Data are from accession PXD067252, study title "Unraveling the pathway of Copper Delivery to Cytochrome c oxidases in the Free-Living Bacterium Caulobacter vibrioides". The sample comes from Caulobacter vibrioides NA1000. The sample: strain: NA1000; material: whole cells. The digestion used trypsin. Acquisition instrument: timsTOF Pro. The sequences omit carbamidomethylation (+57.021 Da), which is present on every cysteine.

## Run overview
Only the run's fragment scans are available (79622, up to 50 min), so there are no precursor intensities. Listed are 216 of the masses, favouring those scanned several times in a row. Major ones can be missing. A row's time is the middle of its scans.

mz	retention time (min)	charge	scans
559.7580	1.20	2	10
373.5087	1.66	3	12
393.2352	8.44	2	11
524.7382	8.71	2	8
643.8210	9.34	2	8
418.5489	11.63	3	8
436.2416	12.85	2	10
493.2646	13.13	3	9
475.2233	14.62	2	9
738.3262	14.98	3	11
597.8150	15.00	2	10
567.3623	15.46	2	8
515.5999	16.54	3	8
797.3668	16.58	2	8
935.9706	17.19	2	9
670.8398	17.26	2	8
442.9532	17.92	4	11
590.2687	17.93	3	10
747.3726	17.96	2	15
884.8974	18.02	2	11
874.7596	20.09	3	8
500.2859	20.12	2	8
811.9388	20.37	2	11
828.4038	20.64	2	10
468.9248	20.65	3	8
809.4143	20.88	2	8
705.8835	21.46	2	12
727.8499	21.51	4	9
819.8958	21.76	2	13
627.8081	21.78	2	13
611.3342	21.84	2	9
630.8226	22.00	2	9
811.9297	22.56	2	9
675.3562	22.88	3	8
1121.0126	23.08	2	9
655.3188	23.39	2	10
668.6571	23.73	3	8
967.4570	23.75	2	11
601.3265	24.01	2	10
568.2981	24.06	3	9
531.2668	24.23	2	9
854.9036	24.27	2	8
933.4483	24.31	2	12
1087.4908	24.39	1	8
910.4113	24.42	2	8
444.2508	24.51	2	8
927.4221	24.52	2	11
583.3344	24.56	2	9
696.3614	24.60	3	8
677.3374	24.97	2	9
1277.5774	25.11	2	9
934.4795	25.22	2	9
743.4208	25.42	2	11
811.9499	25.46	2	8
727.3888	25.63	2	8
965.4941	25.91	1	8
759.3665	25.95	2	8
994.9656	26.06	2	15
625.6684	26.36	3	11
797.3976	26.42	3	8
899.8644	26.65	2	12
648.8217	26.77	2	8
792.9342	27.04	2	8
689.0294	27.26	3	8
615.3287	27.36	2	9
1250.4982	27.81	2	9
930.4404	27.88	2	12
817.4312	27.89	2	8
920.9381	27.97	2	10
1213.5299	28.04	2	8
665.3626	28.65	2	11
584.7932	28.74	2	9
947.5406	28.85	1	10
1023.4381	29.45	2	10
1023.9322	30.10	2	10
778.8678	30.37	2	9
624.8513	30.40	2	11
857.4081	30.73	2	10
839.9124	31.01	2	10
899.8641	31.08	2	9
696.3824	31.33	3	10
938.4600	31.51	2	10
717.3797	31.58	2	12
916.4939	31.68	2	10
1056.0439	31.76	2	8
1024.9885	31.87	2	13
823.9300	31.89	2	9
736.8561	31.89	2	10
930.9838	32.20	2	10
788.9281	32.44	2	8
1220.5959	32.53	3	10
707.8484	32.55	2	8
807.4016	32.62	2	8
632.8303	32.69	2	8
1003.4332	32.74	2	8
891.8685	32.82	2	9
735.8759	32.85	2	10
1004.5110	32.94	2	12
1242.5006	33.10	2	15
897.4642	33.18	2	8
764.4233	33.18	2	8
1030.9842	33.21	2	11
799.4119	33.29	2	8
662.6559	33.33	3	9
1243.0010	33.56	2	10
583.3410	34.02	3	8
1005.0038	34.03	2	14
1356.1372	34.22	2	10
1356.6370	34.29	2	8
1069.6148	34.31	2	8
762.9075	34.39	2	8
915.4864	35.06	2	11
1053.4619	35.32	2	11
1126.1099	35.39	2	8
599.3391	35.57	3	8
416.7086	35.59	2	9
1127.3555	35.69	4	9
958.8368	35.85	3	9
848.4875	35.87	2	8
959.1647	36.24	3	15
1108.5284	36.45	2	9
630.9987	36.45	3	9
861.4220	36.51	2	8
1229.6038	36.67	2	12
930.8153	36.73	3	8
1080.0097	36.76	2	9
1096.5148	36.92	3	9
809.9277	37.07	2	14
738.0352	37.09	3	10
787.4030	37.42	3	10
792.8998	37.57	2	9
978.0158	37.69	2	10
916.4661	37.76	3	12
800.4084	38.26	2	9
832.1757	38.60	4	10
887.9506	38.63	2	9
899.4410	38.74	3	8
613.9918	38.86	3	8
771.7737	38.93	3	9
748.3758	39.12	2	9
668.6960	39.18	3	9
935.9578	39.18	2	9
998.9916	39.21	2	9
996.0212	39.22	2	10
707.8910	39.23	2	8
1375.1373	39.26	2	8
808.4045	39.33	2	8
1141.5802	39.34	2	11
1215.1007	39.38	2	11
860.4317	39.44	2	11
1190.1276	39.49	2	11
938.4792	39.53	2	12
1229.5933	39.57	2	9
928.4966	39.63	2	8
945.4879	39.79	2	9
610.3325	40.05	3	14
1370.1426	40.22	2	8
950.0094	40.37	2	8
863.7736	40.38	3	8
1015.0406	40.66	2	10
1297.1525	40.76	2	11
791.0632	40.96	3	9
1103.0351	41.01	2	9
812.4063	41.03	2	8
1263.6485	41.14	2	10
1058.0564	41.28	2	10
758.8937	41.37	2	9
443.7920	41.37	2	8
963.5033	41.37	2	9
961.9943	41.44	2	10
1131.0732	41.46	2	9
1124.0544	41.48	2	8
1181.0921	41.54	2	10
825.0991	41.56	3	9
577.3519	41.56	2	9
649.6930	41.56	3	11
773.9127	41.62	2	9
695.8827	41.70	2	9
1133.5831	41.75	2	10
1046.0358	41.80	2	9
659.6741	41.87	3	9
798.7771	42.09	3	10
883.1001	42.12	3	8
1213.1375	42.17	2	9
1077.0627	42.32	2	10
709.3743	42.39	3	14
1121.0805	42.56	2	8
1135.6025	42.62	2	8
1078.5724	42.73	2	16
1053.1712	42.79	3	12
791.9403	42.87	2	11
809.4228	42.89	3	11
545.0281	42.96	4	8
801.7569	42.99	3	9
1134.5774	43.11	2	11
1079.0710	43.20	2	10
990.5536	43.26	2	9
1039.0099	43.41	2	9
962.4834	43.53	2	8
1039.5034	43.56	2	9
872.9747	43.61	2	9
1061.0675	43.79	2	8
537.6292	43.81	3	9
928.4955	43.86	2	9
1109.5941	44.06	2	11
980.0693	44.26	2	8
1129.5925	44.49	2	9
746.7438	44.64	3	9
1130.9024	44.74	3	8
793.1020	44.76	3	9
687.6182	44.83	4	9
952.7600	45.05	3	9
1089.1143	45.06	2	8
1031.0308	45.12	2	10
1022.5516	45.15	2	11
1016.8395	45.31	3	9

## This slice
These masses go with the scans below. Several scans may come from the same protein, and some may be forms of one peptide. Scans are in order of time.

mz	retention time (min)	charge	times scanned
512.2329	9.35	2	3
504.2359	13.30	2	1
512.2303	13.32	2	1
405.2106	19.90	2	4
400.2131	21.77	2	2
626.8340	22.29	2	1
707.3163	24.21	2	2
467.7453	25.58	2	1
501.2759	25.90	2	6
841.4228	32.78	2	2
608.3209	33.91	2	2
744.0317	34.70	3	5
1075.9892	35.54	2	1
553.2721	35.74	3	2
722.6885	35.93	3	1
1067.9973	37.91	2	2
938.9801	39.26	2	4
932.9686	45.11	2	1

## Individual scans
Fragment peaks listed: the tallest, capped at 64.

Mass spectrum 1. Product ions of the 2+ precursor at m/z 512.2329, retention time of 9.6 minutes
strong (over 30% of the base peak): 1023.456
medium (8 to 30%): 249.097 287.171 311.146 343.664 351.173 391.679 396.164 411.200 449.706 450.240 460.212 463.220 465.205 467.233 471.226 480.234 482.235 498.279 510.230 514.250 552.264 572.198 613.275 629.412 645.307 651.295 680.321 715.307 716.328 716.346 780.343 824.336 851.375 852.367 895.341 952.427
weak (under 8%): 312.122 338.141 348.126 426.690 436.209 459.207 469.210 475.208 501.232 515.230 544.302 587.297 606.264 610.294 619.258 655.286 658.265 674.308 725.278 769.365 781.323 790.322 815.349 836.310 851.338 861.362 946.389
Peak assignments: 351.173 y3, 651.295 y5, 780.343 y6, 851.375 y7, 952.427 y8, 510.230 b5, 287.171 y3-CH4SO, 450.240 y4-CH4SO, 587.297 y5-CH4SO, 655.286 b6-H2O, 482.235 a5, 480.234 prec-CH4SO++, 1023.456 prec
Ranking:
  ATAEHYGM(ox)K	90%

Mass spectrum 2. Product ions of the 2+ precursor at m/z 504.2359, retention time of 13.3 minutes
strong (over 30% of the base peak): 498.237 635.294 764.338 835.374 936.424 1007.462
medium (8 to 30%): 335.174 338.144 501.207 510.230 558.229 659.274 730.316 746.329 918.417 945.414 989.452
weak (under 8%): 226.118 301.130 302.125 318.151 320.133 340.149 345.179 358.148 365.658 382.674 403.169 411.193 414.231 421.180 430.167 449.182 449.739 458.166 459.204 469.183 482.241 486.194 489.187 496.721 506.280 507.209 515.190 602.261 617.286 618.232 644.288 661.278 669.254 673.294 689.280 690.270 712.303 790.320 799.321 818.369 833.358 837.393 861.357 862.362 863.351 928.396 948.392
Relative to scan 1, the neutral mass is about 15.99 Da lighter. Shared peaks include scan 1's b5. Moved by the same mass: scan 1's y3 to 335.174, y5 to 635.294, y6 to 764.338, y7 to 835.374, y8 to 936.424.
Peak assignments: 335.174 y3, 498.237 y4, 635.294 y5, 318.151 y5++, 764.338 y6, 382.674 y6++, 835.374 y7, 936.424 y8, 510.230 b5, 673.294 b6, 730.316 b7, 365.658 b7++, 861.357 b8, 746.329 y6-H2O, 918.417 y8-H2O, 226.118 b3-H2O, 712.303 b7-H2O, 833.358 a8, 1007.462 prec, 301.130 internal HY, 320.133 internal AEH-H2O, 338.144 internal AEH, 358.148 internal HYG, 489.187 internal HYGM, 501.207 internal AEHY, 862.362 b8 13C
Ranking:
  ATAEHYGMK	99%

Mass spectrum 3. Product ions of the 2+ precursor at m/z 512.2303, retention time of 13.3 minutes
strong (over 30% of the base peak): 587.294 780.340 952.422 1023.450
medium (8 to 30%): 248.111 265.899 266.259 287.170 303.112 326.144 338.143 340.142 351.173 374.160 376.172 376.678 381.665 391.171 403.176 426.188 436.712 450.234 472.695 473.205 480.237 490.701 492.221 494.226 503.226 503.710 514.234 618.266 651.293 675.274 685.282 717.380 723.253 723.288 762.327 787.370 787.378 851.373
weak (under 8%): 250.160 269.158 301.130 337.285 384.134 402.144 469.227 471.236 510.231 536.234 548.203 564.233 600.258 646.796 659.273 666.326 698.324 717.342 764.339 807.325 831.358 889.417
The same precursor as scan 1, but 4 min later. Recurring here: that scan's b5, y3, y5, y6, y7 and y8.
Peak assignments: 351.173 y3, 514.234 y4, 651.293 y5, 780.340 y6, 851.373 y7, 426.188 y7++, 952.422 y8, 510.231 b5, 287.170 y3-CH4SO, 450.234 y4-CH4SO, 587.294 y5-CH4SO, 762.327 y6-H2O, 381.665 y6-H2O++, 787.378 y7-CH4SO, 492.221 b5-H2O, 480.237 prec-CH4SO++, 503.226 prec-H2O++
Ranking:
  ATAEHYGM(ox)K	99%

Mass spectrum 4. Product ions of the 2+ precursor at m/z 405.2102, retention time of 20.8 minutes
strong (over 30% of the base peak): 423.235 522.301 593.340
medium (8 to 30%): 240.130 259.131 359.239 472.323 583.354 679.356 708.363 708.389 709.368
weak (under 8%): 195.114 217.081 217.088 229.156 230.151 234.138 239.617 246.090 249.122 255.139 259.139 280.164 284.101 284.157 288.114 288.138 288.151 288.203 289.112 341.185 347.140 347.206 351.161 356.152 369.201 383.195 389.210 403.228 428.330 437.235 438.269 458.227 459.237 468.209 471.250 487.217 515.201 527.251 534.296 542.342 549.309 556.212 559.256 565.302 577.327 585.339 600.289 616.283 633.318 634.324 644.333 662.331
Peak assignments: 423.235 y3, 522.301 y4, 593.340 y5, 708.363 y6, 217.081 b2, 288.114 b3, 259.139 y2-NH3, 249.122 internal FT
Ranking:
  TDAVFTR	95%

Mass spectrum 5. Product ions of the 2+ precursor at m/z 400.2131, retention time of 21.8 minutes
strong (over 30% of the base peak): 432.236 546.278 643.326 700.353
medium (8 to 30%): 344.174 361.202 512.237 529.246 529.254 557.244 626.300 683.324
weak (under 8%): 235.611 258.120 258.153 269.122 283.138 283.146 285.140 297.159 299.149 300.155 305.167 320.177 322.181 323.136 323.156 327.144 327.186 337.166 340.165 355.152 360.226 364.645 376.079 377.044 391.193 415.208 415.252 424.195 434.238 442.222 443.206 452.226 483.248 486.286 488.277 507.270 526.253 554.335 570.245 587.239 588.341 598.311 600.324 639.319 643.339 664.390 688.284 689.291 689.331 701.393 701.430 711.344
Peak assignments: 361.202 y2, 432.236 y3, 546.278 y4, 643.326 y5, 700.353 y6, 344.174 y2-NH3, 415.208 y3-NH3, 529.254 y4-NH3, 626.300 y5-NH3, 683.324 y6-NH3, 283.138 internal PNA
Ranking:
  VGPNAWR	99%

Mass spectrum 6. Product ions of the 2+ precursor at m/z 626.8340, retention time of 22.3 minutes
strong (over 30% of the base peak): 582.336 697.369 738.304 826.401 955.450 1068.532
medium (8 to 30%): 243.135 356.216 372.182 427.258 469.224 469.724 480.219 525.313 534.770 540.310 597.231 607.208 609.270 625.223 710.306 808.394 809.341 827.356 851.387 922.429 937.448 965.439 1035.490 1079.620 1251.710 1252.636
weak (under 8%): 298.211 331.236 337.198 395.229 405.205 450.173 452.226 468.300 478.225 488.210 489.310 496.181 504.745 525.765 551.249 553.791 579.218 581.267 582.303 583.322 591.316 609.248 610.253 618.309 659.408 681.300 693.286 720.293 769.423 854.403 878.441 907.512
Peak assignments: none made
Ranking: no reliable match

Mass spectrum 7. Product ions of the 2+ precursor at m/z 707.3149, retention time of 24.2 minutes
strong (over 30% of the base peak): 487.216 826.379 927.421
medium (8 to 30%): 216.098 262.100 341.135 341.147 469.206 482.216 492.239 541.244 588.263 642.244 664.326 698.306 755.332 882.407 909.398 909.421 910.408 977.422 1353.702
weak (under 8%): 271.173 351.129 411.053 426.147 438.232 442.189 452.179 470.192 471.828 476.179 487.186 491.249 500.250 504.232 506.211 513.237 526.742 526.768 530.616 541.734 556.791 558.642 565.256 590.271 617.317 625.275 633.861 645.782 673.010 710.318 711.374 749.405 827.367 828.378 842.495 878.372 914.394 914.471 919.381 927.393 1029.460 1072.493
Peak assignments: 262.100 y2, 487.216 y5, 588.263 y6, 482.216 b4, 642.244 b5, 755.332 b6, 826.379 b7, 927.421 b8, 541.244 b10++, 469.206 y5-H2O, 470.192 y5-NH3, 914.394 y9-H2O, 909.398 b8-H2O, 625.275 b12-H2O++, 698.306 prec-H2O++, 341.147 internal PGAD
Ranking:
  LCAHCLATPGADQ	99%

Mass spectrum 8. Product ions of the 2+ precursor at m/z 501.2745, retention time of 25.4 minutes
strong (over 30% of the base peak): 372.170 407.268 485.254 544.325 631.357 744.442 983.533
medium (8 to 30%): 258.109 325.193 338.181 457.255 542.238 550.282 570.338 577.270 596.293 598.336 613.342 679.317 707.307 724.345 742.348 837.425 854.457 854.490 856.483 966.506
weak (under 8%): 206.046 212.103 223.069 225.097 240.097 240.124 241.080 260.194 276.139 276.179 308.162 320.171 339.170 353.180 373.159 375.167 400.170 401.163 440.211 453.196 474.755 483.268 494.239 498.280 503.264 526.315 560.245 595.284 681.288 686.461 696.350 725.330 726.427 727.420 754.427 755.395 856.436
Peak assignments: 260.194 y2, 407.268 y3, 544.325 y4, 631.357 y5, 744.442 y6, 258.109 b2, 595.284 b5, 742.348 b6, 526.315 y4-H2O, 613.342 y5-H2O, 726.427 y6-H2O, 727.420 y6-NH3, 854.490 y7-H2O, 240.097 b2-H2O, 241.080 b2-NH3, 353.180 b3-H2O, 440.211 b4-H2O, 577.270 b5-H2O, 724.345 b6-H2O, 725.330 b6-NH3, 837.425 b7-H2O, 225.097 internal SH, 320.171 internal ISH-H2O, 338.181 internal ISH, 372.170 internal SHF, 485.254 internal ISHF
Ranking:
  EQISHFLK	99%

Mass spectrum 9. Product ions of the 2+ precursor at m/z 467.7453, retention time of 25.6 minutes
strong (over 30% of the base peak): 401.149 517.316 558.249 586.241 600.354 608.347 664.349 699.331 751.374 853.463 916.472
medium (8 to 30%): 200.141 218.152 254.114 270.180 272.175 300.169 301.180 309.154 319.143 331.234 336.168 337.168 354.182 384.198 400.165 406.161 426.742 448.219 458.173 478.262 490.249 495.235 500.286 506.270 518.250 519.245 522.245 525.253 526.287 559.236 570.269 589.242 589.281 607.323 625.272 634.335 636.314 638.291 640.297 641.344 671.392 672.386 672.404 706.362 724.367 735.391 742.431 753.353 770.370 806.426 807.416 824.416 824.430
Peak assignments: 218.152 y2, 331.234 y3, 517.316 y4, 664.349 y5, 735.391 y6, 806.426 y7, 200.141 y2-H2O, 500.286 y4-NH3, 600.354 y5-CH4SO, 671.392 y6-CH4SO, 742.431 y7-CH4SO, 254.114 b3-NH3, 354.182 b4-CH4SO, 400.165 b4-H2O, 401.149 b4-NH3, 586.241 b5-H2O, 699.331 b6-H2O, 770.370 b7-H2O
Ranking:
  QAAM(ox)WLAK	99%

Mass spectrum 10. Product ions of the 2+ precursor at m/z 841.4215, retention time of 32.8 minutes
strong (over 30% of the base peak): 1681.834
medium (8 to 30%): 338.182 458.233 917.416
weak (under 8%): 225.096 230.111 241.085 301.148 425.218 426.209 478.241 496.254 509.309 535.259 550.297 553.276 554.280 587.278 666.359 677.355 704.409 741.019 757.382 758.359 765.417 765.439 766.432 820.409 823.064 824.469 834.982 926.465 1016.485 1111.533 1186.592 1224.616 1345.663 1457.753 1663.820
Peak assignments: 458.233 y4, 587.278 y5, 757.382 y7, 917.416 y8, 1016.485 y9, 1186.592 y11, 1457.753 y14, 225.096 b2, 338.182 b3, 425.218 b4, 496.254 b5, 553.276 b6, 666.359 b7, 765.417 b8, 1224.616 b12, 478.241 b5-H2O, 535.259 b6-H2O, 1681.834 prec
Ranking:
  SHLSAGLVCGLEPADR	99%

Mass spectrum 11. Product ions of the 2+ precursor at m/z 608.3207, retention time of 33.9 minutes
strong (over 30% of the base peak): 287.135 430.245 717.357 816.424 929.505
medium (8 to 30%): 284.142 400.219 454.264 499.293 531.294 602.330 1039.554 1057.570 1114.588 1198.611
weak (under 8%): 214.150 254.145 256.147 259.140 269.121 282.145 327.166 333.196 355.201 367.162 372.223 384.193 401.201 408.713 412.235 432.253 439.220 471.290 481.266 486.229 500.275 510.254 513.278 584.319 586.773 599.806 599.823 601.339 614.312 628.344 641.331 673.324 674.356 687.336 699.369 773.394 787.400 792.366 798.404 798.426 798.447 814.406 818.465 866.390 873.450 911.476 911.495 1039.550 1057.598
Peak assignments: 333.196 y2, 430.245 y3, 531.294 y4, 602.330 y5, 717.357 y6, 816.424 y7, 408.713 y7++, 929.505 y8, 1057.570 y9, 1114.588 y10, 287.135 b3, 400.219 b4, 499.293 b5, 614.312 b6, 412.235 y3-H2O, 513.278 y4-H2O, 584.319 y5-H2O, 798.404 y7-H2O, 911.495 y8-H2O, 1039.554 y9-H2O, 269.121 b3-H2O, 259.140 a3, 372.223 a4, 471.290 a5, 599.806 prec-NH3++, 256.147 internal PW-CO, 284.142 internal PW
Ranking:
  TGQLVDATPWK	99%

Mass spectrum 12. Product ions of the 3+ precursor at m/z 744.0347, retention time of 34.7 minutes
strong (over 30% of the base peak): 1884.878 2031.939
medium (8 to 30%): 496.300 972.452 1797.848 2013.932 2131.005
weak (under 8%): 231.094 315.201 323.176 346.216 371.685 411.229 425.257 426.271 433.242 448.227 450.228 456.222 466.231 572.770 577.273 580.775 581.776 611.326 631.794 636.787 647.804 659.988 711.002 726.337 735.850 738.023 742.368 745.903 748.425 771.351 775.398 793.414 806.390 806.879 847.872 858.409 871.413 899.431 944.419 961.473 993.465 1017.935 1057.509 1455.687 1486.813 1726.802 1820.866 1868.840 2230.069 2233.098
Peak assignments: 425.257 y3, 496.300 y4, 611.326 y5, 742.368 y6, 371.685 y6++, 871.413 y7, 972.452 y8, 1455.687 y13, 806.390 y14++, 1726.802 y15, 1797.848 y16, 899.431 y16++, 1884.878 y17, 2031.939 y18, 2131.005 y19, 711.002 y19+++, 346.216 b3, 433.242 b4, 775.398 b7, 2013.932 y18-H2O, 1057.509 y19-NH3++, 735.850 b14-H2O++, 738.023 prec-H2O+++, 2230.069 prec
Ranking:
  VVFSADRPPSAMTEMDAHLR	99%

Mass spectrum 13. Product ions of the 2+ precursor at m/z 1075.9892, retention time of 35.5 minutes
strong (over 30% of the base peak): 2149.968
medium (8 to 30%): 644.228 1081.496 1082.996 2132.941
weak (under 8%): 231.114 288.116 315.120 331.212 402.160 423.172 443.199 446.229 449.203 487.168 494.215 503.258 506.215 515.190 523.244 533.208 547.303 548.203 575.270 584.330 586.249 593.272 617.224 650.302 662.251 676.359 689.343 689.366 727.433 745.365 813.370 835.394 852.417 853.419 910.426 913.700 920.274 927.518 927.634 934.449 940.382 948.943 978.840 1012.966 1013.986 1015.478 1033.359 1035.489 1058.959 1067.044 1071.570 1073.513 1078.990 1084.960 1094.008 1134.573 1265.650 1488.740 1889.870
Peak assignments: 331.212 y3, 446.229 y4, 503.258 y5, 689.366 y7, 852.417 y8, 423.172 b4, 494.215 b5, 593.272 b6, 650.302 b7, 813.370 b8, 584.330 y6-H2O, 835.394 y8-NH3, 575.270 b6-H2O
Ranking:
  GAM(ox)FAVGYQEQTYSVGDVGR	90%

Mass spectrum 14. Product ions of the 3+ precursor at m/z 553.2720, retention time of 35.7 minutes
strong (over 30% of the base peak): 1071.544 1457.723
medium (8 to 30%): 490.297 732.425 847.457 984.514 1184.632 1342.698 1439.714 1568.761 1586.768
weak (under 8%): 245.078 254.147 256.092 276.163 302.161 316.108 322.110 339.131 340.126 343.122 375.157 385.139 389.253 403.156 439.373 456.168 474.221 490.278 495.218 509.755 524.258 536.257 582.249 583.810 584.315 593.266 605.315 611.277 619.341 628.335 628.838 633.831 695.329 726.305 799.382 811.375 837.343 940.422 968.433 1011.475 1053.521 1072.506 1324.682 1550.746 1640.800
Peak assignments: 276.163 y2, 389.253 y3, 490.297 y4, 619.341 y5, 732.425 y6, 847.457 y7, 984.514 y8, 1071.544 y9, 1184.632 y10, 628.335 y11++, 1342.698 y12, 1457.723 y13, 1586.768 y14, 316.108 b3, 1053.521 y9-H2O, 583.810 y10-H2O++, 1324.682 y12-H2O, 1439.714 y13-H2O, 1568.761 y14-H2O, 385.139 b4-H2O, 456.168 b5-H2O, 245.078 internal ED, 340.126 internal SHD, 495.218 internal HDLE, 584.315 y10-H2O++ 13C
Ranking:
  AEDSALSHDLETLTR	99%

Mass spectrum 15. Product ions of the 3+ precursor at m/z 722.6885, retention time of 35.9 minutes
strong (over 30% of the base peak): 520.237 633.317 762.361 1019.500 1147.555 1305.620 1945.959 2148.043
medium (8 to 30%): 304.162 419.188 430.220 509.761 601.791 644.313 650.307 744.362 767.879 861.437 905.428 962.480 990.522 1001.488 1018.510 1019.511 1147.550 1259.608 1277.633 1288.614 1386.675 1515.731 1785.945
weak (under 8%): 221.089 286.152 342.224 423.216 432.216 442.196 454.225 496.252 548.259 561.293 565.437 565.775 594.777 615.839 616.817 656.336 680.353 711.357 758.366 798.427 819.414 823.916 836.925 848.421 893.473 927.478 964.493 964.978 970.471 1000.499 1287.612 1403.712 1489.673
Peak assignments: 304.162 y2, 419.188 y3, 520.237 y4, 633.317 y5, 762.361 y6, 861.437 y7, 962.480 y8, 1019.500 y9, 836.925 y15++, 1785.945 y16, 893.473 y16++, 1945.959 y17, 221.089 b2, 650.307 b5, 848.421 b7, 905.428 b8, 1018.510 b9, 509.761 b9++, 1147.555 b10, 1305.620 b12, 823.916 b15++, 286.152 y2-H2O, 744.362 y6-H2O, 964.493 y17-H2O++, 964.978 y17-NH3++, 1000.499 b9-H2O, 1001.488 b9-NH3, 565.775 b10-NH3++, 1287.612 b12-H2O, 1288.614 b12-NH3, 644.313 b12-H2O++, 1386.675 b13-H2O, 1515.731 b14-H2O, 758.366 b14-H2O++, 990.522 a9, 1277.633 a12, 430.220 internal CLR, 1019.511 b9 13C
Ranking:
  GYCLRPTGLEGTVELTDER	99%

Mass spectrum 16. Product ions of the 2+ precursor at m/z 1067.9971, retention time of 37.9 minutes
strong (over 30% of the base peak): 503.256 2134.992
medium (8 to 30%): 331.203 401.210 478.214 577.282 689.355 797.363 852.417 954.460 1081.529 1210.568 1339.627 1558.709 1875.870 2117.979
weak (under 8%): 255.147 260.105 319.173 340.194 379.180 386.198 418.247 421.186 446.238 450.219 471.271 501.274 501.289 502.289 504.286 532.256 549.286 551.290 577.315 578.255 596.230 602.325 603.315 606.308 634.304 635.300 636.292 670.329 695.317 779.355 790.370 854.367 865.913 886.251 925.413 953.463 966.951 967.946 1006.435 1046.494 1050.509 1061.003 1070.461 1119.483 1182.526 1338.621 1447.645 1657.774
Compared with scan 13, the neutral mass is about 15.98 Da lighter. The peaks in common include that scan's y3, y4, y5, y7 and y8. Shifted by that mass: that scan's b6 to 577.282, b7 to 634.304.
Peak assignments: 331.203 y3, 446.238 y4, 503.256 y5, 602.325 y6, 689.355 y7, 852.417 y8, 953.463 y9, 1081.529 y10, 1210.568 y11, 1338.621 y12, 1558.709 y14, 1657.774 y15, 1875.870 y17, 260.105 b3, 478.214 b5, 577.282 b6, 634.304 b7, 797.363 b8, 925.413 b9, 1182.526 b11, 532.256 y10-H2O++, 779.355 b8-H2O, 450.219 a5, 549.286 a6, 606.308 a7, 2134.992 prec, 421.186 internal AMFA, 1339.627 y12 13C
Ranking:
  GAMFAVGYQEQTYSVGDVGR	99%

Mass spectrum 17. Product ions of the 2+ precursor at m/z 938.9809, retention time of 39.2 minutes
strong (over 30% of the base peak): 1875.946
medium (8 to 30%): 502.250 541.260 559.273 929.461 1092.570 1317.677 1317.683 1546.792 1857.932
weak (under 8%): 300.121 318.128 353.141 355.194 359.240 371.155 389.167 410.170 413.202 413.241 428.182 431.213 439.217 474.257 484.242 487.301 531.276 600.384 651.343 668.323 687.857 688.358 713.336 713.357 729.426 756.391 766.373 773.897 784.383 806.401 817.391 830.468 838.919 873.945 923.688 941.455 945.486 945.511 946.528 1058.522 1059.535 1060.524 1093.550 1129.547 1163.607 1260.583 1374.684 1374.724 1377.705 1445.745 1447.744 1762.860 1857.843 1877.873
Peak assignments: none made
Ranking: not identified
Part of the spectrum fits: LSETAGPGAFDTEIQALR, 2+, precursor 938.48. Ions: 359.240 y3, 431.213 b4, 487.301 y4, 502.250 b5, 559.273 b6, 600.384 y5, 729.426 y6, 784.383 b9, 830.468 y7, 1092.570 y9, 1163.607 y10, 1317.677 y12, 1445.745 y14, 1546.792 y15, 1762.860 y17

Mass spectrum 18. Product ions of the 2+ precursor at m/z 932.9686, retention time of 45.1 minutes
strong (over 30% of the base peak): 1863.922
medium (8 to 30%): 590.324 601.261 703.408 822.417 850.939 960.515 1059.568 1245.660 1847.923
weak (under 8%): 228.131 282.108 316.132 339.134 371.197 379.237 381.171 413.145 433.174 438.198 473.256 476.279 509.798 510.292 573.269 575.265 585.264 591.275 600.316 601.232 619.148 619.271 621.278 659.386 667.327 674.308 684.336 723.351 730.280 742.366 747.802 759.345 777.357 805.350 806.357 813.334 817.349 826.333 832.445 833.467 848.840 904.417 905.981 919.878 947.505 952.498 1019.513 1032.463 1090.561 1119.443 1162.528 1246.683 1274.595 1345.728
Peak assignments: none made
Ranking: unassigned
Part of the spectrum fits: YGPDSVWVQEINSLTR, 2+, precursor 932.47. Ions: 433.174 b4, 476.279 y4, 590.324 y5, 619.271 b6, 703.408 y6, 805.350 b7, 904.417 b8, 960.515 y8, 1245.660 y10

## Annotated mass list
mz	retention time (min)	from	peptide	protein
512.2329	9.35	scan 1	ATAEHYGM(ox)K	dnaA
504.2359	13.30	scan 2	ATAEHYGMK	dnaA
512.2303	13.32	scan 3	ATAEHYGM(ox)K	dnaA
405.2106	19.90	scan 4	TDAVFTR	Lipoprotein (A0A0H3CCJ3)
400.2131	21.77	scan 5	VGPNAWR	Lipoprotein (A0A0H3CCJ3)
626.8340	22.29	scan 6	unassigned	-
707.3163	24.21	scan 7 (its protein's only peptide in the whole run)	LCAHCLATPGADQ	Glyoxalase family protein (A0A0H3C4I4) (rests on one peptide)
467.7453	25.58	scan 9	QAAM(ox)WLAK	dnaA
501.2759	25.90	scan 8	EQISHFLK	O-antigen polymerase (A0A0H3C4R6)
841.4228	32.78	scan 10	SHLSAGLVCGLEPADR	dnaA
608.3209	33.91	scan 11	TGQLVDATPWK	Oligopeptide transporter (A0A0H3CBB6)
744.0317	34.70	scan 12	VVFSADRPPSAMTEMDAHLR	dnaA
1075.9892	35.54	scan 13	GAM(ox)FAVGYQEQTYSVGDVGR	Lipoprotein (A0A0H3CCJ3)
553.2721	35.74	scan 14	AEDSALSHDLETLTR	dnaA
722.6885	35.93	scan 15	GYCLRPTGLEGTVELTDER	Lipoprotein (A0A0H3CCJ3)
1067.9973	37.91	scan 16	GAMFAVGYQEQTYSVGDVGR	Lipoprotein (A0A0H3CCJ3)
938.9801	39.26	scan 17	unassigned	-
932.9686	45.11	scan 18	unassigned	-

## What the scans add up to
- Scans 1, 2, 3, 9, 10, 12 and 14: 5 peptides of Chromosomal replication initiator protein DnaA (dnaA, B8GWW5). These scans cover residues 281-316, 405-413, 431-438 and 472-486 of its 490 residues.
- Scans 4, 5, 13, 15 and 16: 4 peptides of Lipoprotein (CCNA_03167, A0A0H3CCJ3). These scans cover residues 163-182 and 217-249 of its 284 residues.